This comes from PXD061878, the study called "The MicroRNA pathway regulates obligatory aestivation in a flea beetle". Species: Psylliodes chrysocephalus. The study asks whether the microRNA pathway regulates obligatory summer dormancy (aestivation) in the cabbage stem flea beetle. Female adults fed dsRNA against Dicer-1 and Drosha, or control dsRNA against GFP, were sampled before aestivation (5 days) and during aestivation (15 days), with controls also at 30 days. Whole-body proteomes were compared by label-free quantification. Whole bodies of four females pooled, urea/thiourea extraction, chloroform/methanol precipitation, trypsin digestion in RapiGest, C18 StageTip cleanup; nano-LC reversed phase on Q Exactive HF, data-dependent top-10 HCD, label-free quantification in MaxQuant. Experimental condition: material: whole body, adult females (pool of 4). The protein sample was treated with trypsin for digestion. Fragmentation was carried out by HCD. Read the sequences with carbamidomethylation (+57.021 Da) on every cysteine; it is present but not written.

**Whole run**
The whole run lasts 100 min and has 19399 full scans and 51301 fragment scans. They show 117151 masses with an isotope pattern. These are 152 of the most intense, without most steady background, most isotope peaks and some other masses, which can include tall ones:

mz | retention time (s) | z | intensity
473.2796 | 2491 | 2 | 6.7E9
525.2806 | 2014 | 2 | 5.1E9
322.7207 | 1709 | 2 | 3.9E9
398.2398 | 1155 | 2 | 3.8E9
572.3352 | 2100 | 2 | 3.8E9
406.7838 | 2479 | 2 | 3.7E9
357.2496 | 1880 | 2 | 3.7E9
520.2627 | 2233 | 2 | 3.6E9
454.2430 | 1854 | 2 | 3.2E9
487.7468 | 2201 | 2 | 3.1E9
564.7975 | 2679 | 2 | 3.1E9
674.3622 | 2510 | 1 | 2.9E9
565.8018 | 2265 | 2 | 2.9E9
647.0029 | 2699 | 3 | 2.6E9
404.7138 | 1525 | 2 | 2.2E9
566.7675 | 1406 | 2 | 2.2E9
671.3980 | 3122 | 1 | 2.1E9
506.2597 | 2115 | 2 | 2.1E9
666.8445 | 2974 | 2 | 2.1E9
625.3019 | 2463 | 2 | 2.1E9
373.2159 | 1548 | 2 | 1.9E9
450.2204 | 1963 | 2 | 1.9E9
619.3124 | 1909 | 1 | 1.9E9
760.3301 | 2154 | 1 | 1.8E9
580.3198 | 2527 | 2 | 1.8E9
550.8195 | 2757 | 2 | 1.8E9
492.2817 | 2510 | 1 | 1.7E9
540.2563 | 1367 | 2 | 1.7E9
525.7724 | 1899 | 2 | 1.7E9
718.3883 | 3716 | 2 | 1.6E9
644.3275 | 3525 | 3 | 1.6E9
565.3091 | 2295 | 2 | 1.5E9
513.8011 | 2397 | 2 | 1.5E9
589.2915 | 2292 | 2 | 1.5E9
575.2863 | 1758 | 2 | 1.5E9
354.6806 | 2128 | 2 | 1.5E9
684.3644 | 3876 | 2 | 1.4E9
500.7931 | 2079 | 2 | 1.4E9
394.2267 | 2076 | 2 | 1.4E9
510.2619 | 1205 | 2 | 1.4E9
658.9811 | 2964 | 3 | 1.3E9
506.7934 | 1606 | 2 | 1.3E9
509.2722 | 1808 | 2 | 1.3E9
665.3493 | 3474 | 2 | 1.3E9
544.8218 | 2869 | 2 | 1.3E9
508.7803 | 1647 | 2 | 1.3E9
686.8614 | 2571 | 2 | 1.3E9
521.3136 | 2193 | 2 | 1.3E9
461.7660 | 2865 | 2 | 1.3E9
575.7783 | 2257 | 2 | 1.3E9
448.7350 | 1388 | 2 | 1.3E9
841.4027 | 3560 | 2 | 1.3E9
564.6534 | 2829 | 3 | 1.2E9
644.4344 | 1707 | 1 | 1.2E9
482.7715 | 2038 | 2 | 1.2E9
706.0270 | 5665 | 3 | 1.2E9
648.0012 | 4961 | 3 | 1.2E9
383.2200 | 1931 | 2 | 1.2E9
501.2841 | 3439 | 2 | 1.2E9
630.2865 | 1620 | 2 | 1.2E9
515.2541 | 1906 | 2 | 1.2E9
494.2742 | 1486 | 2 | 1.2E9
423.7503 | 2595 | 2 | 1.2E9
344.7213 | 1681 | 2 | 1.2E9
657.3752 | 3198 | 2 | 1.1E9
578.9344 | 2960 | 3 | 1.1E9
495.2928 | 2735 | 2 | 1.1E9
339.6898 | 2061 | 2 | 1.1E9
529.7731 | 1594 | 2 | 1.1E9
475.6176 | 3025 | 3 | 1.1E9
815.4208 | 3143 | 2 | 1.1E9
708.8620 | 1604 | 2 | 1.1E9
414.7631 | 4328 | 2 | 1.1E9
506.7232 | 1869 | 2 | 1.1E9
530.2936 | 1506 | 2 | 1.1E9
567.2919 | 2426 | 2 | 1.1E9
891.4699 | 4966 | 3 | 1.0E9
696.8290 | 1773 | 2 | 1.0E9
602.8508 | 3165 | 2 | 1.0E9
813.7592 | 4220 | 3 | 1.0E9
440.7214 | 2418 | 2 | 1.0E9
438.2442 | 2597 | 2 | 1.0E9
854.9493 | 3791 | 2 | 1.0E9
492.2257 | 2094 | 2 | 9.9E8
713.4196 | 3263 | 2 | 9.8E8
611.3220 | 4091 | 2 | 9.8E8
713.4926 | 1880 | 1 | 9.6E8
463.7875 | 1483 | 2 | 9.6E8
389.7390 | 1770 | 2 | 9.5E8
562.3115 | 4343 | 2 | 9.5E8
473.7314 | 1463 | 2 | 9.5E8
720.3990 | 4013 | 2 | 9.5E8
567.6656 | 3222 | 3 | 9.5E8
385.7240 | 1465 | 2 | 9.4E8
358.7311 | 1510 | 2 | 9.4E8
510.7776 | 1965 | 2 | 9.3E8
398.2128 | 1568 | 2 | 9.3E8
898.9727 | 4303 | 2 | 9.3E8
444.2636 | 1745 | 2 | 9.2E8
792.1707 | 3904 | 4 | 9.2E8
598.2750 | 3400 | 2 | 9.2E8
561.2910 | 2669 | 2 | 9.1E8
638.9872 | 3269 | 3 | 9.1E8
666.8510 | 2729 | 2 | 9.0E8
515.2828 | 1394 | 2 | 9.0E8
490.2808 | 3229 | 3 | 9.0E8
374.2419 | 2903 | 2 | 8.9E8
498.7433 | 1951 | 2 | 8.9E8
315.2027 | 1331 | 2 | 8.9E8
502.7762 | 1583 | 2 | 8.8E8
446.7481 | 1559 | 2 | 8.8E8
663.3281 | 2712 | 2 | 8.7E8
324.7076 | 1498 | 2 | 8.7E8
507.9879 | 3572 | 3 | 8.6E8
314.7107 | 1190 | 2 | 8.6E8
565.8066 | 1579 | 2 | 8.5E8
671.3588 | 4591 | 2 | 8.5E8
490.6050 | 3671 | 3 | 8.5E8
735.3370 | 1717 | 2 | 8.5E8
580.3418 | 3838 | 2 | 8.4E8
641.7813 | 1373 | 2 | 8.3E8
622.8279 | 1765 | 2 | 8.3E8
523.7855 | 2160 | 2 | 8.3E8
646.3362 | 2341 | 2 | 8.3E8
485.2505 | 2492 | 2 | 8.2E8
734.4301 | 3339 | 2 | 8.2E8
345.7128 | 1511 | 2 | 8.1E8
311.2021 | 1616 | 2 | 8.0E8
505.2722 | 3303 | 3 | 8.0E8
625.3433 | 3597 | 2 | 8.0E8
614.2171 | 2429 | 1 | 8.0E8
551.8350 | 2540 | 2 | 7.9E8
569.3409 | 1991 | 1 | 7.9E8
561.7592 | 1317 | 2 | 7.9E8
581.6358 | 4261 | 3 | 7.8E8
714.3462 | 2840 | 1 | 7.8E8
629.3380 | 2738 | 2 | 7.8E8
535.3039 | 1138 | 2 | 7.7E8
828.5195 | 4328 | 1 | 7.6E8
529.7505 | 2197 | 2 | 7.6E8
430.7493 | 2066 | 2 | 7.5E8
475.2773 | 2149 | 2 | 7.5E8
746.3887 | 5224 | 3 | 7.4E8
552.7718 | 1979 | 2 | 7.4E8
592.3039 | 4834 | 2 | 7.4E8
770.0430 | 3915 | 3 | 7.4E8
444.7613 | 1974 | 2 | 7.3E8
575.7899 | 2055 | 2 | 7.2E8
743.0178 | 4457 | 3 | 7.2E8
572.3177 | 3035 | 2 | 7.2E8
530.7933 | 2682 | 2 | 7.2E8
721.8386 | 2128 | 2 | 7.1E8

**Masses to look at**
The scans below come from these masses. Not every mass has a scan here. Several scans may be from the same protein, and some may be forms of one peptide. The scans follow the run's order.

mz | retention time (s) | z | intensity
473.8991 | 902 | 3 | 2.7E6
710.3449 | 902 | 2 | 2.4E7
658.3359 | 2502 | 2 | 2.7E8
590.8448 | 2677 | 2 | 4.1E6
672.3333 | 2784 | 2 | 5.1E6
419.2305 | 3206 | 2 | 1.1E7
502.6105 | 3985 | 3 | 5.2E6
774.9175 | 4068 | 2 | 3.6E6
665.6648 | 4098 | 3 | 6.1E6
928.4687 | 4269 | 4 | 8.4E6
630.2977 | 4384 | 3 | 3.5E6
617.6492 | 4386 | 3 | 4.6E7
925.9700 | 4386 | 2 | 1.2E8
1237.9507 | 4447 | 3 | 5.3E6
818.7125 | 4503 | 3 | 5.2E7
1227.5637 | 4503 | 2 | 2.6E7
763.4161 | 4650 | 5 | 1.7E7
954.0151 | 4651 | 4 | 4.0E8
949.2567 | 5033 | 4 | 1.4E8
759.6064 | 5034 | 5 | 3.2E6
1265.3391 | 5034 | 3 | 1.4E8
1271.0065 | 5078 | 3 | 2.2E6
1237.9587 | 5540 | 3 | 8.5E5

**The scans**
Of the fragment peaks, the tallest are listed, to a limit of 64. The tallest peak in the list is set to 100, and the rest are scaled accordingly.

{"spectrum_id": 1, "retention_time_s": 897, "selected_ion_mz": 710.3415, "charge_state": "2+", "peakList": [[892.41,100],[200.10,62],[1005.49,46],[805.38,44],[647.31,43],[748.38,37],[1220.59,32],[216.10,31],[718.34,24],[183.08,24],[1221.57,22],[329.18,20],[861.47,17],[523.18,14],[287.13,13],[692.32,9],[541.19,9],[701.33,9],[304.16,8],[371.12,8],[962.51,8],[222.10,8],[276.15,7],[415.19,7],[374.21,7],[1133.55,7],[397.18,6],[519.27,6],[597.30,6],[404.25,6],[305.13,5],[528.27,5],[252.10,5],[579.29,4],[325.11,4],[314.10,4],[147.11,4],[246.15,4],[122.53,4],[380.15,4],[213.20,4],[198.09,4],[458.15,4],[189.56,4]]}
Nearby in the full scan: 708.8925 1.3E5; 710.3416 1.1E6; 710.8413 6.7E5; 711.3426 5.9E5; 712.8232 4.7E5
Identified fragments: 246.15 is y2+ +AR | 374.21 is y3+ +Q | 647.31 is y6+ +GTD | 718.34 is y7+ +A | 805.38 is y8+ +S | 892.41 is y9+ +S | 1005.49 is y10+ +L | 1133.55 is y11+ +Q | 1220.59 is y12+ +S | 200.10 is b2+ +AQ | 287.13 is b3+ +S | 415.19 is b4+ +Q | 528.27 is b5+ +L | 183.08 is b2-NH3+ | 397.18 is b4-H2O+ | 597.30 is b6-H2O+ | 701.33 is precursor-H2O++ | 198.09 is internal QS-H2O | 216.10 is internal QS | 329.18 is internal SQL
Suggested sequence: AQSQLSSAGTDQAR
Probability: 90%
From: ATP synthase F(1) complex subunit delta, mitochondrial (PSYICH_LOCUS3320, A0A9P0CQA7)

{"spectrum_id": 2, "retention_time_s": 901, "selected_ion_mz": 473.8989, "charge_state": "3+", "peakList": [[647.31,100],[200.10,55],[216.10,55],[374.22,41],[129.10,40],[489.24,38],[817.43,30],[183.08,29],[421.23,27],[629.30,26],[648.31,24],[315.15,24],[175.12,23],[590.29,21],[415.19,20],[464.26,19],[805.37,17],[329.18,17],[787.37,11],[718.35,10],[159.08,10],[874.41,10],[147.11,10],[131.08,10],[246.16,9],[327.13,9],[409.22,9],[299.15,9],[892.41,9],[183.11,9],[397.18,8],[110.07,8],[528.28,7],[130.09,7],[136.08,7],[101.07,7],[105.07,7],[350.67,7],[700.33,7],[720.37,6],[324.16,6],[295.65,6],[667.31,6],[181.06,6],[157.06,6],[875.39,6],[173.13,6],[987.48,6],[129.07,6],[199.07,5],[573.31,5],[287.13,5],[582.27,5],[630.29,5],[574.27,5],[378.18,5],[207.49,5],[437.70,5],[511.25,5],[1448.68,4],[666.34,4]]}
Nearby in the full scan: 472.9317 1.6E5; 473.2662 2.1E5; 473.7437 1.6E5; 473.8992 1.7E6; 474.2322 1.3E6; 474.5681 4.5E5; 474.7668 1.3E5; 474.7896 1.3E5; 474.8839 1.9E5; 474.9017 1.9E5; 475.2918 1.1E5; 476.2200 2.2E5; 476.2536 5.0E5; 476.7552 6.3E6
The same neutral mass as scan 1, in a different charge state and at about the same time. Shared peaks include scan 1's b4+, b5+, y2+, y3+, y6+, y7+, y8+ and y9+.
Identified fragments: 175.12 is y1+ +R | 246.16 is y2+ +A | 374.22 is y3+ +Q | 489.24 is y4+ +D | 590.29 is y5+ +T | 295.65 is y5++ | 647.31 is y6+ +G | 324.16 is y6++ | 718.35 is y7+ +A | 805.37 is y8+ +S | 892.41 is y9+ +S | 200.10 is b2+ +AQ | 287.13 is b3+ +S | 415.19 is b4+ +Q | 528.28 is b5+ +L | 629.30 is y6-H2O+ | 630.29 is y6-NH3+ | 315.15 is y6-H2O++ | 700.33 is y7-H2O+ | 350.67 is y7-H2O++ | 787.37 is y8-H2O+ | 874.41 is y9-H2O+ | 875.39 is y9-NH3+ | 437.70 is y9-H2O++ | 987.48 is y10-H2O+ | 183.08 is b2-NH3+ | 397.18 is b4-H2O+ | 511.25 is b5-NH3+ | 129.07 is internal AG | 131.08 is internal SA-CO | 159.08 is internal SA | 216.10 is internal QS | 329.18 is internal SQL | 101.07 is immonium Q
Suggested sequence: AQSQLSSAGTDQAR
Probability: 99%
From: ATP synthase F(1) complex subunit delta, mitochondrial (PSYICH_LOCUS3320, A0A9P0CQA7)

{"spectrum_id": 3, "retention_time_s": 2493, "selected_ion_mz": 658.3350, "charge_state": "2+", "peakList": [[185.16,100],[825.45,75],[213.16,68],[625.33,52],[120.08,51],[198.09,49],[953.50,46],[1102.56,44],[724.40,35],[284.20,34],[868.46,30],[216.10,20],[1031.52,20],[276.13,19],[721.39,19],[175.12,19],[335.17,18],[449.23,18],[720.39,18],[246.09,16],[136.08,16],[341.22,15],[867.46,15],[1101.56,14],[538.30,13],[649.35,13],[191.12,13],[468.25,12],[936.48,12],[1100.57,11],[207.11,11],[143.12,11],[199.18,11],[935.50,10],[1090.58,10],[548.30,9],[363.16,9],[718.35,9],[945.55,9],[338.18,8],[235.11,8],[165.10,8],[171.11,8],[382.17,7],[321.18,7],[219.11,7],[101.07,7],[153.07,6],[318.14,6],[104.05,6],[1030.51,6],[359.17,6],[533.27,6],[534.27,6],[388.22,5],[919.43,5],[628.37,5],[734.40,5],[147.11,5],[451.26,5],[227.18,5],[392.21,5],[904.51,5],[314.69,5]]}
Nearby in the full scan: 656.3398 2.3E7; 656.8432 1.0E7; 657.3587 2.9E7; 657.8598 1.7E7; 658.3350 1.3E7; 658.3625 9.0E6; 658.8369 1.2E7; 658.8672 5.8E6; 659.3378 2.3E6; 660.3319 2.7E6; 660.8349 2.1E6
Identified fragments: 175.12 is y1+ +R | 338.18 is y2+ +Y | 451.26 is y3+ +L | 538.30 is y4+ +S | 625.33 is y5+ +S | 724.40 is y6+ +V | 825.45 is y7+ +T | 953.50 is y8+ +Q | 1100.57 is y9+ +F | 216.10 is b3+ +GSA | 363.16 is b4+ +F | 935.50 is y8-H2O+ | 936.48 is y8-NH3+ | 468.25 is y8-H2O++ | 198.09 is b3-H2O+ | 335.17 is a4+ | 101.07 is immonium Q | 120.08 is immonium F | 136.08 is immonium Y | 1101.56 is y9+ isotope
Suggested sequence: GSAFQTVSSLYR
Probability: 99%
From: Myosin motor domain-containing protein (PSYICH_LOCUS1747, A0A9P0CIC5)
Apparently also in the isolation window: VIAYFATVGASSK (2+, m/z 657.36): 147.11 is y1+ | 213.16 is b2+ | 284.20 is b3+ | 392.21 is y4+ | 449.23 is y5+ | 548.30 is y6+ | 649.35 is y7+ | 720.39 is y8+ | 867.46 is y9+

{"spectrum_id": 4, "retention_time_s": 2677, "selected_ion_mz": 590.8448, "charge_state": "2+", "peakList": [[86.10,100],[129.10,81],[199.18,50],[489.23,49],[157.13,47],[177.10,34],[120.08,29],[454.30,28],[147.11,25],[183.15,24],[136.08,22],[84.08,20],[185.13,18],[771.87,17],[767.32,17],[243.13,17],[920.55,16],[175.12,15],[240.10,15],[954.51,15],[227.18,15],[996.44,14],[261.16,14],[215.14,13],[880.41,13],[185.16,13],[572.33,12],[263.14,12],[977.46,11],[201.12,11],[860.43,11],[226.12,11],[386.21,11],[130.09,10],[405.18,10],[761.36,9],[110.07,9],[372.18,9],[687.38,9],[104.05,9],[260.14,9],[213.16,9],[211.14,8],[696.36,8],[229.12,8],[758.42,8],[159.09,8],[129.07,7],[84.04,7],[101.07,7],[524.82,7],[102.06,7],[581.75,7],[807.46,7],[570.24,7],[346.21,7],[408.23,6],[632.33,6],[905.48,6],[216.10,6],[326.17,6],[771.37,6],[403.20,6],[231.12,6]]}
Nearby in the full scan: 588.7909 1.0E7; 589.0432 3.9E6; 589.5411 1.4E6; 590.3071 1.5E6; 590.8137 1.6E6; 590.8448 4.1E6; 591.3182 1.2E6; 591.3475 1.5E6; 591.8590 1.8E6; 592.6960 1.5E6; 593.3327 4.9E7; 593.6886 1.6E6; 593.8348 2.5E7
Identified fragments: 147.11 is y1+ +K | 454.30 is y4+ +PPI | 954.51 is y8+ | 227.18 is b2+ +LI | 129.10 is y1-H2O+ | 130.09 is y1-NH3+ | 807.46 is y7-H2O+ | 199.18 is a2+ | 372.18 is internal IEE | 84.04 is immonium E-H2O | 84.08 is immonium K-NH3 | 86.10 is immonium L/I | 102.06 is immonium E
Suggested sequence: LIEEELPPIK
Probability: 90%
From: Prostaglandin reductase 1 (PSYICH_LOCUS10898, A0A9P0D6N1)

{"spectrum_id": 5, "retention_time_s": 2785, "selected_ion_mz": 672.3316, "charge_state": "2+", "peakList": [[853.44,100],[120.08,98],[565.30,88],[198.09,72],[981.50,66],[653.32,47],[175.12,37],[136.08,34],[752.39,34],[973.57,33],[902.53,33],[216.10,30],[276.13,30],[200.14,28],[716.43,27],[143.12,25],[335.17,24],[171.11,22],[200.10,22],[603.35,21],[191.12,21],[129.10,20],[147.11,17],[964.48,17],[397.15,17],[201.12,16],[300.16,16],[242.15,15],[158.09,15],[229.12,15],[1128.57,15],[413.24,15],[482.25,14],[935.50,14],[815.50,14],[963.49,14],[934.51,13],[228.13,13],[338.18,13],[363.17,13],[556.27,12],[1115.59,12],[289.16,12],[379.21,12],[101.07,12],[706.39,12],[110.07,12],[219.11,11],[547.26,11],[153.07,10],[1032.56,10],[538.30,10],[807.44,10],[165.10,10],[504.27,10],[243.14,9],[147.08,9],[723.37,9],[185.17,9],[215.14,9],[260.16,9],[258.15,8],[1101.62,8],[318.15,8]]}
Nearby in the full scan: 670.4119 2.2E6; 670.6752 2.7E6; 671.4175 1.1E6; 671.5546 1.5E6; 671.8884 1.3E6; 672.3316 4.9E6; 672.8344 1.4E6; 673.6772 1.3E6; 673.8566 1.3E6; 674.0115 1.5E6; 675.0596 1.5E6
Against scan 3, the neutral mass is about 27.99 Da heavier. The peaks in common include scan 3's b3+, b4+, y1+, y2+ and y4+. Shifted by that mass: scan 3's y5+ to 653.32, y6+ to 752.39, y7+ to 853.44, y8+ to 981.50, y9+ to 1128.57.
Identified fragments: 175.12 is y1+ +R | 338.18 is y2+ +Y | 538.30 is y4+ +SL | 653.32 is y5+ +S(+27.99) | 752.39 is y6+ +V | 853.44 is y7+ +T | 981.50 is y8+ +Q | 1128.57 is y9+ +F | 216.10 is b3+ +GSA | 363.17 is b4+ +F | 158.09 is y1-NH3+ | 963.49 is y8-H2O+ | 964.48 is y8-NH3+ | 482.25 is y8-H2O++ | 556.27 is y9-NH3++ | 198.09 is b3-H2O+ | 335.17 is a4+ | 191.12 is internal AF-CO | 201.12 is internal TV | 219.11 is internal AF | 276.13 is internal FQ | 101.07 is immonium Q | 120.08 is immonium F | 136.08 is immonium Y
Suggested sequence: GSAFQTVS(+27.99)SLYR
Probability: 85%
From: Myosin motor domain-containing protein (PSYICH_LOCUS1747, A0A9P0CIC5)

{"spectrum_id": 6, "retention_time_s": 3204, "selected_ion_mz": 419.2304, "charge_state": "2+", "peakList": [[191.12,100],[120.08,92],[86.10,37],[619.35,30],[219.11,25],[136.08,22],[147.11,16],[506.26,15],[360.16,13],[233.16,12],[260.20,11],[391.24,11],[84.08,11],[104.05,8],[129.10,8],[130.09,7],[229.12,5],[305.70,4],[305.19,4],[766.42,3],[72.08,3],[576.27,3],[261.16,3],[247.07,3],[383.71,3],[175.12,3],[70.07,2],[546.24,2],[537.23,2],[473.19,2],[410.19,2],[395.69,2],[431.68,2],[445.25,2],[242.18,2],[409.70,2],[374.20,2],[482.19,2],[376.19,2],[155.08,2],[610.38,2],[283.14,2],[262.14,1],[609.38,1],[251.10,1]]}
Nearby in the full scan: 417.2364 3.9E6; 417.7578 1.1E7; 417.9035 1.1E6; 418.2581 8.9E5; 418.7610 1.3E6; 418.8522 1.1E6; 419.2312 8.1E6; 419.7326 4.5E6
Identified fragments: 147.11 is y1+ +K | 260.20 is y2+ +L | 391.24 is y3+ +M | 506.26 is y4+ +D | 619.35 is y5+ +L | 766.42 is y6+ +F | 383.71 is y6++ | 219.11 is b2+ +AF | 129.10 is y1-H2O+ | 130.09 is y1-NH3+ | 242.18 is y2-H2O+ | 191.12 is a2+ | 229.12 is internal LD | 233.16 is internal FL-CO | 247.07 is internal DM | 261.16 is internal FL | 360.16 is internal LDM | 376.19 is internal FLD | 84.08 is immonium K-NH3 | 86.10 is immonium L/I | 104.05 is immonium M | 120.08 is immonium F
Suggested sequence: AFLDMLK
Probability: 99%
From: Prostaglandin reductase 1 (PSYICH_LOCUS10898, A0A9P0D6N1)

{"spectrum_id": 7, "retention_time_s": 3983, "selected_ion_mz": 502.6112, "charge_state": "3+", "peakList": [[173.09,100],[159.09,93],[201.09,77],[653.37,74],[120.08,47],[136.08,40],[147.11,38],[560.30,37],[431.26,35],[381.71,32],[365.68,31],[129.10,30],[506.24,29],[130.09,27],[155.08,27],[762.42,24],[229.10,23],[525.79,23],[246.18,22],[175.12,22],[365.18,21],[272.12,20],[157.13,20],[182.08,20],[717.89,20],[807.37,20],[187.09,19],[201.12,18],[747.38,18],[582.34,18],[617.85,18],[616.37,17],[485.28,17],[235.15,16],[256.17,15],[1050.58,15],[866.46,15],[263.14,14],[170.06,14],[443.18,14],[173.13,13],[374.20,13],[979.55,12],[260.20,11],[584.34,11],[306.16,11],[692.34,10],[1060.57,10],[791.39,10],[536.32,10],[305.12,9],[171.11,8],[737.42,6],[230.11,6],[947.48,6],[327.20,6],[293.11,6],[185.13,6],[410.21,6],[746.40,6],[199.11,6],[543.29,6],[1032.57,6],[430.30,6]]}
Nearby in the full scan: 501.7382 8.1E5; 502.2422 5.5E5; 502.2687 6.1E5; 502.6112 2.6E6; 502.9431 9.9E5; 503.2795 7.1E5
Identified fragments: 147.11 is y1+ +K | 246.18 is y2+ +V | 430.30 is y4+ +AL | 616.37 is y6+ +GE | 866.46 is y8+ +E(+21.98)V | 979.55 is y9+ +I | 1050.58 is y10+ +A | 525.79 is y10++ | 582.34 is y11++ +I | 617.85 is y12++ +A | 653.37 is y13++ +A | 717.89 is y14++ +E | 201.09 is b2+ +AE | 272.12 is b3+ +A | 791.39 is b8+ | 947.48 is b10+ +VG | 129.10 is y1-H2O+ | 130.09 is y1-NH3+ | 1032.57 is y10-H2O+ | 173.09 is a2+ | 256.17 is internal AAI | 327.20 is internal AAIA
Suggested sequence: AEAAIAIEVGEALVK and a sodium ion in place of a proton (+21.982 Da), position not fixed by the fragments
Probability: 90%
From: ATP synthase F(1) complex subunit delta, mitochondrial (PSYICH_LOCUS3320, A0A9P0CQA7)

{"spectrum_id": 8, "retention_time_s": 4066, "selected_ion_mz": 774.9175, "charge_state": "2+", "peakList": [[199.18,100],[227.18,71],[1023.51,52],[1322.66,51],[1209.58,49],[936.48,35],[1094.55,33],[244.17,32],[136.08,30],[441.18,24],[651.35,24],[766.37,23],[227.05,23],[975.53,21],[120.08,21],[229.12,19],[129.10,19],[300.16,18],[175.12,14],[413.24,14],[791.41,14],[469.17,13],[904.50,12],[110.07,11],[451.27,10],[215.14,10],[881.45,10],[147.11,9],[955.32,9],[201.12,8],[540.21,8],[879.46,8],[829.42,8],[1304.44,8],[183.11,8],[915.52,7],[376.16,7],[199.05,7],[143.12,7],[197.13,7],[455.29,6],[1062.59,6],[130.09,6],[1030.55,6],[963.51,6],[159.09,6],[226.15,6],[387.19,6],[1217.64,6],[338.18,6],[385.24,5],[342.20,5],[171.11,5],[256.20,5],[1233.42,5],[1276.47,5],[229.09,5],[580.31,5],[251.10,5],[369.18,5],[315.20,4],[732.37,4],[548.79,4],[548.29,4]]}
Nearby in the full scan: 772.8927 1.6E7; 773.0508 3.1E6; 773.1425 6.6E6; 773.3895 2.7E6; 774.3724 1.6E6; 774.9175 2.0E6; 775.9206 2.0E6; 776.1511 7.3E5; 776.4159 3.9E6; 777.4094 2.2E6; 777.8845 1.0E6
Identified fragments: 175.12 is y1+ +R | 338.18 is y2+ +Y | 451.27 is y3+ +L | 580.31 is y4+ +E | 651.35 is y5+ +A | 766.37 is y6+ +D | 879.46 is y7+ +L | 936.48 is y8+ +G | 1023.51 is y9+ +S | 1094.55 is y10+ +A | 1209.58 is y11+ +D | 1322.66 is y12+ +L | 227.18 is b2+ +LI | 455.29 is b4+ +LD | 199.18 is a2+ | 143.12 is internal GL-CO | 171.11 is internal GL | 201.12 is internal LD-CO | 229.12 is internal LD | 300.16 is internal LDA | 342.20 is internal ILD | 387.19 is internal LDAS | 413.24 is internal ILDA | 136.08 is immonium Y
Suggested sequence: LILDASGLDAELYR
Probability: 99%
From: Myosin motor domain-containing protein (PSYICH_LOCUS1747, A0A9P0CIC5)

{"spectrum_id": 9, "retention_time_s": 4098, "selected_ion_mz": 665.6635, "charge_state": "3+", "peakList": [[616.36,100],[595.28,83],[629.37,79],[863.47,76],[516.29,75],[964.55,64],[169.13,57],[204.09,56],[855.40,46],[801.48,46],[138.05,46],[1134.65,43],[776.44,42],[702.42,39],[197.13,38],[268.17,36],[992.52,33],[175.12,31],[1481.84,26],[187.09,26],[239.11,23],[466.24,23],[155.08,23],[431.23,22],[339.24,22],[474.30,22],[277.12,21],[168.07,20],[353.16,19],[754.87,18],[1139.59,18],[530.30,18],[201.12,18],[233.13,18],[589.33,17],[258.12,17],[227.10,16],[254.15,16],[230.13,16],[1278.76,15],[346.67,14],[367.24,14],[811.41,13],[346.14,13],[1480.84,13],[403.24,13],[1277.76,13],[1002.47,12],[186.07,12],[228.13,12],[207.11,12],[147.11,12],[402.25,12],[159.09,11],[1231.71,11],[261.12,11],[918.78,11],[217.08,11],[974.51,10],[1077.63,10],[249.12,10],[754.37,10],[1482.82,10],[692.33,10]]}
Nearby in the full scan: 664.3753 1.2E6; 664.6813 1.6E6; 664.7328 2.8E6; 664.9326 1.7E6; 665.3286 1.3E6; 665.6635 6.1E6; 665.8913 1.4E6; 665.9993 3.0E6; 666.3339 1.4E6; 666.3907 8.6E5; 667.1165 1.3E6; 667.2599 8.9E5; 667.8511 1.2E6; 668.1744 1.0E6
Identified fragments: no ion series assigned
Suggested sequence: no peptide assigned
Seems to contain ions of: VPGLYVIDSIVR (2+, m/z 665.89): 175.12 is y1+ | 197.13 is b2+ | 254.15 is b3+ | 367.24 is b4+ | 474.30 is y4+ | 530.30 is b5+ | 589.33 is y5+ | 702.42 is y6+ | 801.48 is y7+ | 964.55 is y8+ | 1077.63 is y9+ | 1134.65 is y10+ | 1231.71 is y11+

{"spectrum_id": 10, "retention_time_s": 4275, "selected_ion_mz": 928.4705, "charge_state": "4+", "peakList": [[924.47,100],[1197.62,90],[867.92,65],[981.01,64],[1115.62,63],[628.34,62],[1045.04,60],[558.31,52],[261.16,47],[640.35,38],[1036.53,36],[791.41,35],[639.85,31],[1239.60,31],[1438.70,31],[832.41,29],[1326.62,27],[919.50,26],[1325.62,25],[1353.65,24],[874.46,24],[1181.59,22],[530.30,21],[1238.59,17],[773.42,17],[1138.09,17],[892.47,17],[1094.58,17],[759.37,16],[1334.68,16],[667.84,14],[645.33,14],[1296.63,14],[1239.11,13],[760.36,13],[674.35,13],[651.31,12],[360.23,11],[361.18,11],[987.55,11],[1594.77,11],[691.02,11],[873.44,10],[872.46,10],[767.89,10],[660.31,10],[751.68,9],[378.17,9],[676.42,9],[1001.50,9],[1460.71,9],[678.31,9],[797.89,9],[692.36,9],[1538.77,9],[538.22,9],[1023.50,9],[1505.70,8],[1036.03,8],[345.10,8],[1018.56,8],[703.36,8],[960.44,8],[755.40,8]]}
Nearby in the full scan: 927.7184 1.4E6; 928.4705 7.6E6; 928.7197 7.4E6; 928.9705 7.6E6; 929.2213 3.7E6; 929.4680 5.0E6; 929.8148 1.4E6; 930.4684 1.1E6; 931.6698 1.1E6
Identified fragments: 530.30 is y5+ | 645.33 is y6+ +D | 872.46 is y8+ +NL | 1001.50 is y9+ +E | 1197.62 is y11+ +PV | 1334.68 is y12+ +H | 667.84 is y12++ | 703.36 is y13++ +A | 767.89 is y14++ +E | 832.41 is y15++ +E | 867.92 is y16++ +A | 924.47 is y17++ +L | 981.01 is y18++ +I | 1045.04 is y19++ +Q | 1094.58 is y20++ +V | 1138.09 is y21++ +S | 1181.59 is y22++ +S | 1239.11 is y23++ +D | 1296.63 is y24++ +D | 1353.65 is y25++ +N | 1460.71 is y27++ +TI | 261.16 is b2+ +IF | 360.23 is b3+ +V | 692.36 is b7+ | 892.47 is b9+ +VT | 759.37 is y14-NH3++ | 1036.03 is y19-H2O++ | 1036.53 is y19-NH3++ | 674.35 is b7-H2O+ | 773.42 is b8-H2O+ | 874.46 is b9-H2O+ | 987.55 is b10-H2O+ | 1505.70 is b15-H2O+ | 345.10 is internal NDD
Suggested sequence: IFVSSGTVTINDDSSVQILAEEAHPVENLDVNAAR
Probability: 99%
From: ATP synthase F(1) complex subunit delta, mitochondrial (PSYICH_LOCUS3320, A0A9P0CQA7)

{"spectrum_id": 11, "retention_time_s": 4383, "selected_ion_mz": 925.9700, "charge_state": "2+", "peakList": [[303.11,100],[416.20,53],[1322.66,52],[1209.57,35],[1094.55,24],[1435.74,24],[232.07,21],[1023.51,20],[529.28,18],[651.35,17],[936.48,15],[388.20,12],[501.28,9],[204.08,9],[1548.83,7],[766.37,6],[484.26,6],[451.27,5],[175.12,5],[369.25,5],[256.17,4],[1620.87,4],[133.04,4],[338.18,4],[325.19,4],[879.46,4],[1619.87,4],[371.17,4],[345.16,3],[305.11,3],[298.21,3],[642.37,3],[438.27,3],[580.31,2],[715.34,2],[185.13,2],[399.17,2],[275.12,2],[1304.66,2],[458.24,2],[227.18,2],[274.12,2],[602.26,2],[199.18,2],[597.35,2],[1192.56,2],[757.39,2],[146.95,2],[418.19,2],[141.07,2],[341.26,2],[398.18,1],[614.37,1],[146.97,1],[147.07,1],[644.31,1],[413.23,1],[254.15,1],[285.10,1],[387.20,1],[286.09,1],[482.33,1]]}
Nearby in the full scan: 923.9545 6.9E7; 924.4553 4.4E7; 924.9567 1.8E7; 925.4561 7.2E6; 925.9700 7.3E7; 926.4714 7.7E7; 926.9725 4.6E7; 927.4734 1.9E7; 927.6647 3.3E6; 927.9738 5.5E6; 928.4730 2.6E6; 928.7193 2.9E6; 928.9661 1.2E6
Relative to scan 8, this peptide measures about 302.11 Da heavier. Shared peaks include scan 8's y5+, y6+, y7+, y8+, y9+, y10+, y11+ and y12+. Moved by the same mass: scan 8's b2+ to 529.28 (b5+ here), b4+ to 757.39 (b7+ here).
Identified fragments: 175.12 is y1+ +R | 338.18 is y2+ +Y | 451.27 is y3+ +L | 580.31 is y4+ +E | 651.35 is y5+ +A | 766.37 is y6+ +D | 879.46 is y7+ +L | 936.48 is y8+ +G | 1023.51 is y9+ +S | 1094.55 is y10+ +A | 1209.57 is y11+ +D | 1322.66 is y12+ +L | 1435.74 is y13+ +I | 1548.83 is y14+ +L | 1619.87 is y15+ +A | 232.07 is b2+ +CA | 303.11 is b3+ +A | 416.20 is b4+ +L | 529.28 is b5+ +I | 642.37 is b6+ +L | 757.39 is b7+ +D | 1304.66 is y12-H2O+ | 285.10 is b3-H2O+ | 398.18 is b4-H2O+ | 133.04 is a1+ | 204.08 is a2+ | 275.12 is a3+ | 388.20 is a4+ | 501.28 is a5+ | 614.37 is a6+ | 185.13 is internal AL | 199.18 is internal LI-CO | 227.18 is internal LI | 256.17 is internal AAL | 298.21 is internal ALI | 369.25 is internal AALI | 1620.87 is y15+ isotope
Suggested sequence: CAALILDASGLDAELYR
Probability: 99%
From: Myosin motor domain-containing protein (PSYICH_LOCUS1747, A0A9P0CIC5)

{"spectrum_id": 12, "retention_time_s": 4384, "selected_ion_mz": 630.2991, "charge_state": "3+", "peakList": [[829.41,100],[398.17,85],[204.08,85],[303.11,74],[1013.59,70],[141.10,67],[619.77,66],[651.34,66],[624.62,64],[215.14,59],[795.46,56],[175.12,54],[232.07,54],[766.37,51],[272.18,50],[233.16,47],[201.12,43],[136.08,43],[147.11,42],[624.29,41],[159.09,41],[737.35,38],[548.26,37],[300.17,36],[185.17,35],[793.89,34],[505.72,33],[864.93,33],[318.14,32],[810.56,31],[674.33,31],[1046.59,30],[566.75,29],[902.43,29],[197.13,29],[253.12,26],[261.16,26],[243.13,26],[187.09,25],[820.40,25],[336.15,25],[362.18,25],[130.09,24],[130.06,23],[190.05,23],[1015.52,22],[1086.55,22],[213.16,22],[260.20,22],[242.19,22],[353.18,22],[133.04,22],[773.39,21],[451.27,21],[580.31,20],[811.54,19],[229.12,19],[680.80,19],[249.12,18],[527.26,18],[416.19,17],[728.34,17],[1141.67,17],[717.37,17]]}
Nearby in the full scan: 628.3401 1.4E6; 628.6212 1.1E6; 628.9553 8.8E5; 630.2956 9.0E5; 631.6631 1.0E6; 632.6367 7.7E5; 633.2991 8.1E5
Compared with scan 11, this peptide measures about 37.95 Da heavier. Shared peaks include that scan's b2+, b3+, b4+, y1+, y3+, y4+, y5+ and y6+.
Identified fragments: 175.12 is y1+ +R | 451.27 is y3+ +LY | 580.31 is y4+ +E | 651.34 is y5+ +A | 766.37 is y6+ +D | 680.80 is y12++ | 737.35 is y13++ +I | 793.89 is y14++ +L | 829.41 is y15++ +A | 864.93 is y16++ +A | 232.07 is b2+ +CA | 303.11 is b3+ +A | 416.19 is b4+ +L | 728.34 is y13-H2O++ | 820.40 is y15-H2O++ | 133.04 is a1+ | 204.08 is a2+ | 624.29 is precursor-H2O+++ | 624.62 is precursor-NH3+++ | 136.08 is immonium Y
Suggested sequence: CAALILDASGLDAELYR + a calcium ion in place of two protons (+37.947 Da) (site open)
Probability: 90%
From: Myosin motor domain-containing protein (PSYICH_LOCUS1747, A0A9P0CIC5)

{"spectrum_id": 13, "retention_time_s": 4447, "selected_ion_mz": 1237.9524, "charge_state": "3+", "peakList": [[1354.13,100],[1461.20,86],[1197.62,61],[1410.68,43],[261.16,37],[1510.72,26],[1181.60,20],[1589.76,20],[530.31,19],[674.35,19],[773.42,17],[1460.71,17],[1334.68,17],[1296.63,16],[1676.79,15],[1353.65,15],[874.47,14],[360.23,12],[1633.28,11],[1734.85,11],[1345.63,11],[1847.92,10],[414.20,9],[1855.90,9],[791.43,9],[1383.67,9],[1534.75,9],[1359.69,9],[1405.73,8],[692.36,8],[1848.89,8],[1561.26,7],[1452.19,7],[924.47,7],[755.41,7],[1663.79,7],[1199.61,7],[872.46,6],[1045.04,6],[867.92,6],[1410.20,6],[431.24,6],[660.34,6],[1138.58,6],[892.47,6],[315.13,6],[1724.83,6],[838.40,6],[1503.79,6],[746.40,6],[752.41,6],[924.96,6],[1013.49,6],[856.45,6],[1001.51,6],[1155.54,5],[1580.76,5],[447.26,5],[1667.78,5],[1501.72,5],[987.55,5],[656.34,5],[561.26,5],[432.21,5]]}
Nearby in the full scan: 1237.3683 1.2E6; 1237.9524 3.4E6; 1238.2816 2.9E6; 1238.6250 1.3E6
Relative to scan 10, this peptide measures about 0.98 Da heavier. Shared peaks include scan 10's y9+, y11+, y12+, y16++, y17++, y19++, y22++ and y24++. Moved by the same mass, divided by the ion's charge: that scan's y25++ to 1354.13, y27++ to 1461.20.
Identified fragments: 431.24 is y4+ | 530.31 is y5+ +V | 872.46 is y8+ +NLD | 1001.51 is y9+ +E | 1197.62 is y11+ +PV | 1334.68 is y12+ +H | 1405.73 is y13+ +A | 1534.75 is y14+ +E | 1663.79 is y15+ +E | 1734.85 is y16+ +A | 867.92 is y16++ | 1847.92 is y17+ +L | 924.47 is y17++ | 1045.04 is y19++ +QI | 1181.60 is y22++ +SSV | 1296.63 is y24++ +DD | 1354.13 is y25++ +N(+0.98) | 1410.68 is y26++ +I | 1461.20 is y27++ +T | 1510.72 is y28++ +V | 1561.26 is y29++ +T | 1589.76 is y30++ +G | 1633.28 is y31++ +S | 1676.79 is y32++ +S | 261.16 is b2+ +IF | 360.23 is b3+ +V | 447.26 is b4+ +S | 692.36 is b7+ +SGT | 791.43 is b8+ +V | 892.47 is b9+ +T | 1345.63 is y25-NH3++ | 1452.19 is y27-H2O++ | 1501.72 is y28-H2O++ | 1580.76 is y30-H2O++ | 1667.78 is y32-H2O++ | 674.35 is b7-H2O+ | 773.42 is b8-H2O+ | 874.47 is b9-H2O+ | 987.55 is b10-H2O+ | 1724.83 is b33-H2O++
Suggested sequence: IFVSSGTVTIN(+0.98)DDSSVQILAEEAHPVENLDVNAAR
Probability: 90%
Other contenders: IFVSSGTVTINDDSSVQILAEEAHPVENLDVNAAR picked at isotope +1, probability 5%
Either deamidation, or the instrument picked a heavier isotope.
From: ATP synthase F(1) complex subunit delta, mitochondrial (PSYICH_LOCUS3320, A0A9P0CQA7)

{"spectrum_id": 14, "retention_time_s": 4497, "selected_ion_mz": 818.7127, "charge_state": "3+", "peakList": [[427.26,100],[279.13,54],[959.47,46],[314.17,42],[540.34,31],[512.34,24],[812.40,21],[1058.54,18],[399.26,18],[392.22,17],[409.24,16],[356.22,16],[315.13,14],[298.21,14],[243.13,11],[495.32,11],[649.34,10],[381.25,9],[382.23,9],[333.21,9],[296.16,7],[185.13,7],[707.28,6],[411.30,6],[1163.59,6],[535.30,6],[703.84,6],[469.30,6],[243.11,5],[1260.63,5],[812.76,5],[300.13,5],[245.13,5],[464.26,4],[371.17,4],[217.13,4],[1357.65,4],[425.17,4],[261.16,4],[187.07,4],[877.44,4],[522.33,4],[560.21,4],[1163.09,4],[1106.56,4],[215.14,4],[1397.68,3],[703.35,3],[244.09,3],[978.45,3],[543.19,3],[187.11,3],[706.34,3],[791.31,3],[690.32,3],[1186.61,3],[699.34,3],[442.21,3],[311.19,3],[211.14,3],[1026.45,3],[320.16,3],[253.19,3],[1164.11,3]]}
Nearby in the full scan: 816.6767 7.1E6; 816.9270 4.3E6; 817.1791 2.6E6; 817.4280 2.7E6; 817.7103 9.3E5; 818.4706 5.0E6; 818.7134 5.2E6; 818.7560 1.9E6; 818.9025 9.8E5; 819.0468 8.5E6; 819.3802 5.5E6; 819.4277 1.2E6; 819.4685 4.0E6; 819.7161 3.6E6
Identified fragments: 333.21 is y3+ +SVK | 464.26 is y4+ +M | 535.30 is y5+ +A | 649.34 is y6+ +N | 812.40 is y7+ +Y | 959.47 is y8+ +F | 1058.54 is y9+ +V | 1186.61 is y10+ +Q | 1357.65 is y12+ +GN | 187.07 is b2+ +AD | 315.13 is b3+ +Q | 560.21 is b5+ +MN | 707.28 is b6+ +F | 1026.45 is b9+ +TFA | 706.34 is y13-NH3++ | 543.19 is b5-NH3+ | 791.31 is b7-NH3+ | 243.11 is internal AGN | 300.13 is internal GNQ | 320.16 is internal TFA | 371.17 is internal AGNQ
Suggested sequence: ADQMNFTFAAGNQVFYNAMSVK
Probability: 99%
From: ATP synthase F(1) complex subunit delta, mitochondrial (PSYICH_LOCUS3320, A0A9P0CQA7)

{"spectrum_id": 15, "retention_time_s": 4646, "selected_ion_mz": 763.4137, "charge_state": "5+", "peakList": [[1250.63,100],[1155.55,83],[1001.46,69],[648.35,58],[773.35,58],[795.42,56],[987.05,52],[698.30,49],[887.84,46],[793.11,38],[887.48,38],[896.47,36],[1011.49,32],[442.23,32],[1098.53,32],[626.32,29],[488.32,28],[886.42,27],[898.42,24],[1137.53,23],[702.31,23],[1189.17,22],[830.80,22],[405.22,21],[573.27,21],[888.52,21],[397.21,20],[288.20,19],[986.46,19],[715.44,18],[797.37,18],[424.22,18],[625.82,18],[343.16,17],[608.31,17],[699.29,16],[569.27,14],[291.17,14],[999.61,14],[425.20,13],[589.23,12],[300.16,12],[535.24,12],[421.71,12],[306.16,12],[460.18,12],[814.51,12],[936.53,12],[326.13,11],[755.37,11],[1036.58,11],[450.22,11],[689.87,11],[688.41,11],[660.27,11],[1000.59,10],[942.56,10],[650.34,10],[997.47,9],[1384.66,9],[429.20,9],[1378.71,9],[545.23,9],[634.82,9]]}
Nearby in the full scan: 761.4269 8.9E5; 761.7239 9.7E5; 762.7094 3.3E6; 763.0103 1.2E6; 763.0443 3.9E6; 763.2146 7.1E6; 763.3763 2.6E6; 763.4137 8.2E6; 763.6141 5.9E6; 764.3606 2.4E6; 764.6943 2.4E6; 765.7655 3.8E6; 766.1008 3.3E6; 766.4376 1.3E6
Identified fragments: 291.17 is y3+ +SGK | 535.24 is y5+ +ED | 698.30 is y6+ +Y | 797.37 is y7+ +V | 898.42 is y8+ +T | 997.47 is y9+ +V | 1250.63 is y12+ +PGV | 625.82 is y12++ | 1378.71 is y13+ +K | 689.87 is y13++ | 987.05 is y19++ | 1036.58 is y20++ +V | 1189.17 is y23++ +PAH | 793.11 is y23+++ | 830.80 is y24+++ +L | 936.53 is y27+++ +FGI | 343.16 is b3+ +QVD | 442.23 is b4+ +V | 626.32 is b6+ +PS | 326.13 is b3-NH3+ | 424.22 is b4-H2O+ | 425.20 is b4-NH3+ | 608.31 is b6-H2O+ | 755.37 is b7-H2O+ | 986.46 is b10-H2O+ | 306.16 is internal PAH | 405.22 is internal PAHV
Suggested sequence: QVDVPSFSGSFGILPAHVPTLAVLKPGVVTVYEDSGK picked at isotope +2
Probability: 90%
From: ATP synthase F(1) complex subunit delta, mitochondrial (PSYICH_LOCUS3320, A0A9P0CQA7)

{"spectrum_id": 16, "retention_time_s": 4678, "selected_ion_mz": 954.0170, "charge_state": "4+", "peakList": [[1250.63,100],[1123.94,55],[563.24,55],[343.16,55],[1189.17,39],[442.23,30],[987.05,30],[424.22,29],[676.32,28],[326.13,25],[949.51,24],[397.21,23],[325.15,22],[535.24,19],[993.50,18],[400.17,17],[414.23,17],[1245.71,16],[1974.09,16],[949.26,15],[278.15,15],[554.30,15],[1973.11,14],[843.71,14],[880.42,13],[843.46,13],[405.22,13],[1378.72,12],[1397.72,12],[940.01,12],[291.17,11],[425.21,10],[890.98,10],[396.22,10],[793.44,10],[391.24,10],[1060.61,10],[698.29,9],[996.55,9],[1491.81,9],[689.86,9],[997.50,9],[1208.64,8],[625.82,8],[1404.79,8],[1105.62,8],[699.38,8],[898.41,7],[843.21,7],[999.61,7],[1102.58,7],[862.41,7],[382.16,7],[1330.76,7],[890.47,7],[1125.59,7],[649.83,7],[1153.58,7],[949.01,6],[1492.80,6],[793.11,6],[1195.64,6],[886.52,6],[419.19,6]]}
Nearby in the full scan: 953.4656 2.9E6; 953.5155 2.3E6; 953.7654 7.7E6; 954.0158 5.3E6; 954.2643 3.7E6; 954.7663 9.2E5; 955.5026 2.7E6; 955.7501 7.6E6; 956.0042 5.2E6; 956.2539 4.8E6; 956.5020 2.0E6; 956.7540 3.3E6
Identified fragments: 291.17 is y3+ +SGK | 535.24 is y5+ +ED | 698.29 is y6+ +Y | 898.41 is y8+ +TV | 1153.58 is y11+ +GVV | 1250.63 is y12+ +P | 625.82 is y12++ | 1378.72 is y13+ +K | 689.86 is y13++ | 1491.81 is y14+ +L | 1973.11 is y19+ | 987.05 is y19++ | 1189.17 is y23++ | 793.11 is y23+++ | 1245.71 is y24++ +L | 1330.76 is y26++ +GI | 1123.94 is y33+++ | 343.16 is b3+ +QVD | 442.23 is b4+ +V | 880.42 is y8-H2O+ | 325.15 is b3-H2O+ | 326.13 is b3-NH3+ | 424.22 is b4-H2O+ | 425.21 is b4-NH3+ | 1102.58 is b22-NH3++ | 1208.64 is b24-NH3++ | 414.23 is a4+ | 949.01 is precursor-H2O++++ | 949.26 is precursor-NH3++++ | 405.22 is internal PAHV | 793.44 is y23+++ isotope | 949.51 is precursor-NH3++++ isotope
Suggested sequence: QVDVPSFSGSFGILPAHVPTLAVLKPGVVTVYEDSGK picked at isotope +2
Probability: 90%
From: ATP synthase F(1) complex subunit delta, mitochondrial (PSYICH_LOCUS3320, A0A9P0CQA7)

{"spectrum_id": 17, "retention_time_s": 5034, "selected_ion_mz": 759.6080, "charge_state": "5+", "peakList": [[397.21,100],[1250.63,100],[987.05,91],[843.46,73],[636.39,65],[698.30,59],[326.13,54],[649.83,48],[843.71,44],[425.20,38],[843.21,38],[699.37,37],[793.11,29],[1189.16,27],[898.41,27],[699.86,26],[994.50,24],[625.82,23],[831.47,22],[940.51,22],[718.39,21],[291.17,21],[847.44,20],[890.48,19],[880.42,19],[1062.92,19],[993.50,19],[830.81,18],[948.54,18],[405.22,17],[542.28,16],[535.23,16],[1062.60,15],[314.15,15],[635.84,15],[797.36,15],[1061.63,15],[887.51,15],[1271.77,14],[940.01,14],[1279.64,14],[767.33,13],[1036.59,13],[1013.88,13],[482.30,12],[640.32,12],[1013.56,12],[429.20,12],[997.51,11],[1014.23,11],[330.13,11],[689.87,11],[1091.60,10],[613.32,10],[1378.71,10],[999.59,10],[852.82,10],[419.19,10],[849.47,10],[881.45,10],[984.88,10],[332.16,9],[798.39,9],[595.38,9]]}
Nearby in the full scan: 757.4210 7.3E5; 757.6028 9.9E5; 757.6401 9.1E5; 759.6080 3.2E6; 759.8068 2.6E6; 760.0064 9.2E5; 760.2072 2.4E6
Identified fragments: 291.17 is y3+ +SGK | 535.23 is y5+ +ED | 698.30 is y6+ +Y | 797.36 is y7+ +V | 898.41 is y8+ +T | 1250.63 is y12+ | 625.82 is y12++ | 1378.71 is y13+ +K | 689.87 is y13++ | 831.47 is y16++ +AVL | 987.05 is y19++ +PTL | 1036.59 is y20++ +V | 1189.16 is y23++ +PAH | 793.11 is y23+++ | 830.81 is y24+++ +L | 887.51 is y26+++ +GI | 1013.56 is y30+++ | 1091.60 is y32+++ +SF | 326.13 is b3+ +(-17.03)-QVD | 425.20 is b4+ +V | 880.42 is y8-H2O+ | 397.21 is a4+ | 314.15 is internal PSF-H2O | 332.16 is internal PSF | 405.22 is internal PAHV | 419.19 is internal PSFS | 482.30 is internal PTLAV | 595.38 is internal PTLAVL
Suggested sequence: (-17.03)-QVDVPSFSGSFGILPAHVPTLAVLKPGVVTVYEDSGK
Probability: 90%
From: ATP synthase F(1) complex subunit delta, mitochondrial (PSYICH_LOCUS3320, A0A9P0CQA7)

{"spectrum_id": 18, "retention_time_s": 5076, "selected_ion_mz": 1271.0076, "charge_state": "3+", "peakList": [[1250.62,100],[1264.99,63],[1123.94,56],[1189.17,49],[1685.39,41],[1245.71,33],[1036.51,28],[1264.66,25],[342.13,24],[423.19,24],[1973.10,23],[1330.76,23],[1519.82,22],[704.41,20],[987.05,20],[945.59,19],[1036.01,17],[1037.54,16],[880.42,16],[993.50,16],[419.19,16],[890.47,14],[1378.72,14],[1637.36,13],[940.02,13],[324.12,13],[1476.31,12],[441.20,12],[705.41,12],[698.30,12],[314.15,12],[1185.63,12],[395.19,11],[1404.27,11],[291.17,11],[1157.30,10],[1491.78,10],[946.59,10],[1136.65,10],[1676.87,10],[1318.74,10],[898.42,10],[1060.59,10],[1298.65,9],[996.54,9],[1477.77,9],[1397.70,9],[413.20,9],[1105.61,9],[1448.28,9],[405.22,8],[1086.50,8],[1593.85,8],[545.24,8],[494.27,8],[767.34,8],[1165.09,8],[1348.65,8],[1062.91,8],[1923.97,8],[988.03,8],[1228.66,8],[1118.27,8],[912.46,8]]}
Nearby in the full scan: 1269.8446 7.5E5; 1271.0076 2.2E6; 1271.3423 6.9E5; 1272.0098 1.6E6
Relative to scan 17, this peptide measures about 17.00 Da heavier. Recurring here: that scan's y3+, y6+, y8+, y12+, y13+, y19++ and y23++.
Identified fragments: 291.17 is y3+ +SGK | 698.30 is y6+ +YED | 898.42 is y8+ +TV | 1250.62 is y12+ | 1378.72 is y13+ +K | 1491.78 is y14+ +L | 1973.10 is y19+ | 987.05 is y19++ | 1189.17 is y23++ | 1245.71 is y24++ +L | 1330.76 is y26++ +GI | 1404.27 is y27++ +F | 1476.31 is y29++ +GS | 1519.82 is y30++ +S | 1685.39 is y33++ +PSF | 880.42 is y8-H2O+ | 441.20 is y8-NH3++ | 1676.87 is y33-NH3++ | 1448.28 is b29-H2O++ | 1264.99 is precursor-H2O+++ | 405.22 is internal PAHV | 419.19 is internal PSFS
Suggested sequence: QVDVPSFSGSFGILPAHVPTLAVLKPGVVTVYEDSGK
Probability: 90%
From: ATP synthase F(1) complex subunit delta, mitochondrial (PSYICH_LOCUS3320, A0A9P0CQA7)

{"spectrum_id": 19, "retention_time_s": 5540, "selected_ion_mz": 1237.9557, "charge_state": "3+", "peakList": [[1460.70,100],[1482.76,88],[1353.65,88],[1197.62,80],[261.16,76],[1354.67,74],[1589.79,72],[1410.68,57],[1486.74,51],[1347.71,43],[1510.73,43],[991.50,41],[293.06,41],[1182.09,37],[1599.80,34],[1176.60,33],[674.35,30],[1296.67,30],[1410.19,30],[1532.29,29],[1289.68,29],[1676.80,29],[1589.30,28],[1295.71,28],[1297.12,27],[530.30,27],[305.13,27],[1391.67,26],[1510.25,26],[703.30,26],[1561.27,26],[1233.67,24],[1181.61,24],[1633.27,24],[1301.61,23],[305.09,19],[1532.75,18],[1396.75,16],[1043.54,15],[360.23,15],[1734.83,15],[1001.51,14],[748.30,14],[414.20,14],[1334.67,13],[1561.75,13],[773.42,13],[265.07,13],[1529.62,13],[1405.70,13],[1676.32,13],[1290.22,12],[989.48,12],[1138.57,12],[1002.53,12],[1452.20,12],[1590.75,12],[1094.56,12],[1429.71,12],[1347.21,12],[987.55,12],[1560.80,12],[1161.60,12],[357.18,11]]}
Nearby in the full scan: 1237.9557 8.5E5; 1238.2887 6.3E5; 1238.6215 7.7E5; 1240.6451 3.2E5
Identified fragments: 530.30 is y5+ | 1001.51 is y9+ | 1197.62 is y11+ +PV | 1334.67 is y12+ +H | 1405.70 is y13+ +A | 1734.83 is y16+ +AEE | 1138.57 is y21++ | 1182.09 is y22++ +S | 1297.12 is y24++ +DD | 1410.68 is y26++ +IN | 1510.73 is y28++ +VT | 1561.27 is y29++ +T | 1589.79 is y30++ +G | 1633.27 is y31++ +S | 1676.80 is y32++ +S | 261.16 is b2+ +IF | 360.23 is b3+ +V | 1452.20 is y27-H2O++ | 674.35 is b7-H2O+ | 773.42 is b8-H2O+ | 987.55 is b10-H2O+ | 357.18 is internal ENL
Suggested sequence: IFVSSGTVTINDDSSVQ(+0.98)ILAEEAHPVENLDVNAAR
Probability: 25%
Other contenders: IFVSSGTVTINDDSSVQILAEEAHPVENLDVNAAR picked at isotope +1, probability 15%
From: ATP synthase F(1) complex subunit delta, mitochondrial (PSYICH_LOCUS3320, A0A9P0CQA7), if the peptide is right

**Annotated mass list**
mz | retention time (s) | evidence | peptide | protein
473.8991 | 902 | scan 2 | AQSQLSSAGTDQAR | ATP synthase F(1) complex subunit delta, mitochondrial (A0A9P0CQA7)
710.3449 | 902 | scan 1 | AQSQLSSAGTDQAR | ATP synthase F(1) complex subunit delta, mitochondrial (A0A9P0CQA7)
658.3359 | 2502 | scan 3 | GSAFQTVSSLYR | Myosin motor domain-containing protein (A0A9P0CIC5)
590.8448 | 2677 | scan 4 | LIEEELPPIK | Prostaglandin reductase 1 (A0A9P0D6N1)
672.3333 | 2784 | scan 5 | GSAFQTVS(+27.99)SLYR | Myosin motor domain-containing protein (A0A9P0CIC5)
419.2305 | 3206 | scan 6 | AFLDMLK | Prostaglandin reductase 1 (A0A9P0D6N1)
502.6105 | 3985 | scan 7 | AEAAIAIEVGEALVK, carrying a sodium ion in place of a proton (+21.982 Da) at an undetermined site | ATP synthase F(1) complex subunit delta, mitochondrial (A0A9P0CQA7)
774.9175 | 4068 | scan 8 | LILDASGLDAELYR | Myosin motor domain-containing protein (A0A9P0CIC5)
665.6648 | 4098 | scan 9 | no label | -
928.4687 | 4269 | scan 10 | IFVSSGTVTINDDSSVQILAEEAHPVENLDVNAAR | ATP synthase F(1) complex subunit delta, mitochondrial (A0A9P0CQA7)
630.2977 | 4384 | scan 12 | CAALILDASGLDAELYR with a calcium ion in place of two protons (+37.947 Da); the site is not settled | Myosin motor domain-containing protein (A0A9P0CIC5)
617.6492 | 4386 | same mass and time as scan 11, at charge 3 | CAALILDASGLDAELYR | Myosin motor domain-containing protein (A0A9P0CIC5)
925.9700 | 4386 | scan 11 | CAALILDASGLDAELYR | Myosin motor domain-containing protein (A0A9P0CIC5)
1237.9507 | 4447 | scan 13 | IFVSSGTVTIN(+0.98)DDSSVQILAEEAHPVENLDVNAAR | ATP synthase F(1) complex subunit delta, mitochondrial (A0A9P0CQA7)
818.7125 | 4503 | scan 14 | ADQMNFTFAAGNQVFYNAMSVK | ATP synthase F(1) complex subunit delta, mitochondrial (A0A9P0CQA7)
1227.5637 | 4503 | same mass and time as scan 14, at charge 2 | ADQMNFTFAAGNQVFYNAMSVK | ATP synthase F(1) complex subunit delta, mitochondrial (A0A9P0CQA7)
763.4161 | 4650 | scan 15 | QVDVPSFSGSFGILPAHVPTLAVLKPGVVTVYEDSGK picked at isotope +2 | ATP synthase F(1) complex subunit delta, mitochondrial (A0A9P0CQA7)
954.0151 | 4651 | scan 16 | QVDVPSFSGSFGILPAHVPTLAVLKPGVVTVYEDSGK picked at isotope +2 | ATP synthase F(1) complex subunit delta, mitochondrial (A0A9P0CQA7)
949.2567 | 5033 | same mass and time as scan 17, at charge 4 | (-17.03)-QVDVPSFSGSFGILPAHVPTLAVLKPGVVTVYEDSGK | ATP synthase F(1) complex subunit delta, mitochondrial (A0A9P0CQA7)
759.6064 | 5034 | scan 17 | (-17.03)-QVDVPSFSGSFGILPAHVPTLAVLKPGVVTVYEDSGK | ATP synthase F(1) complex subunit delta, mitochondrial (A0A9P0CQA7)
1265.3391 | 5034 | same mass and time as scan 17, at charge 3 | (-17.03)-QVDVPSFSGSFGILPAHVPTLAVLKPGVVTVYEDSGK | ATP synthase F(1) complex subunit delta, mitochondrial (A0A9P0CQA7)
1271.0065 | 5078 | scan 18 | QVDVPSFSGSFGILPAHVPTLAVLKPGVVTVYEDSGK | ATP synthase F(1) complex subunit delta, mitochondrial (A0A9P0CQA7)
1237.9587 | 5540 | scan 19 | IFVSSGTVTINDDSSVQ(+0.98)ILAEEAHPVENLDVNAAR (only a guess) | ATP synthase F(1) complex subunit delta, mitochondrial (A0A9P0CQA7), if the peptide is right

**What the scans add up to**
- Scans 1, 2, 7, 10, 13, 14, 15, 16, 17 and 18: 5 peptides of ATP synthase F(1) complex subunit delta, mitochondrial (PSYICH_LOCUS3320, A0A9P0CQA7). These scans cover residues 25-83, 87-121 and 127-155 of its 158 residues. Scan 19 may belong here too.
- Scans 3, 5, 8, 11 and 12: 3 peptides of Myosin motor domain-containing protein (PSYICH_LOCUS1747, A0A9P0CIC5). These scans cover residues 641-652 and 739-755 of its 1949 residues.
- Scans 4 and 6: 2 peptides of Prostaglandin reductase 1 (PSYICH_LOCUS10898, A0A9P0D6N1). These scans cover residues 24-33 and 317-323 of its 334 residues.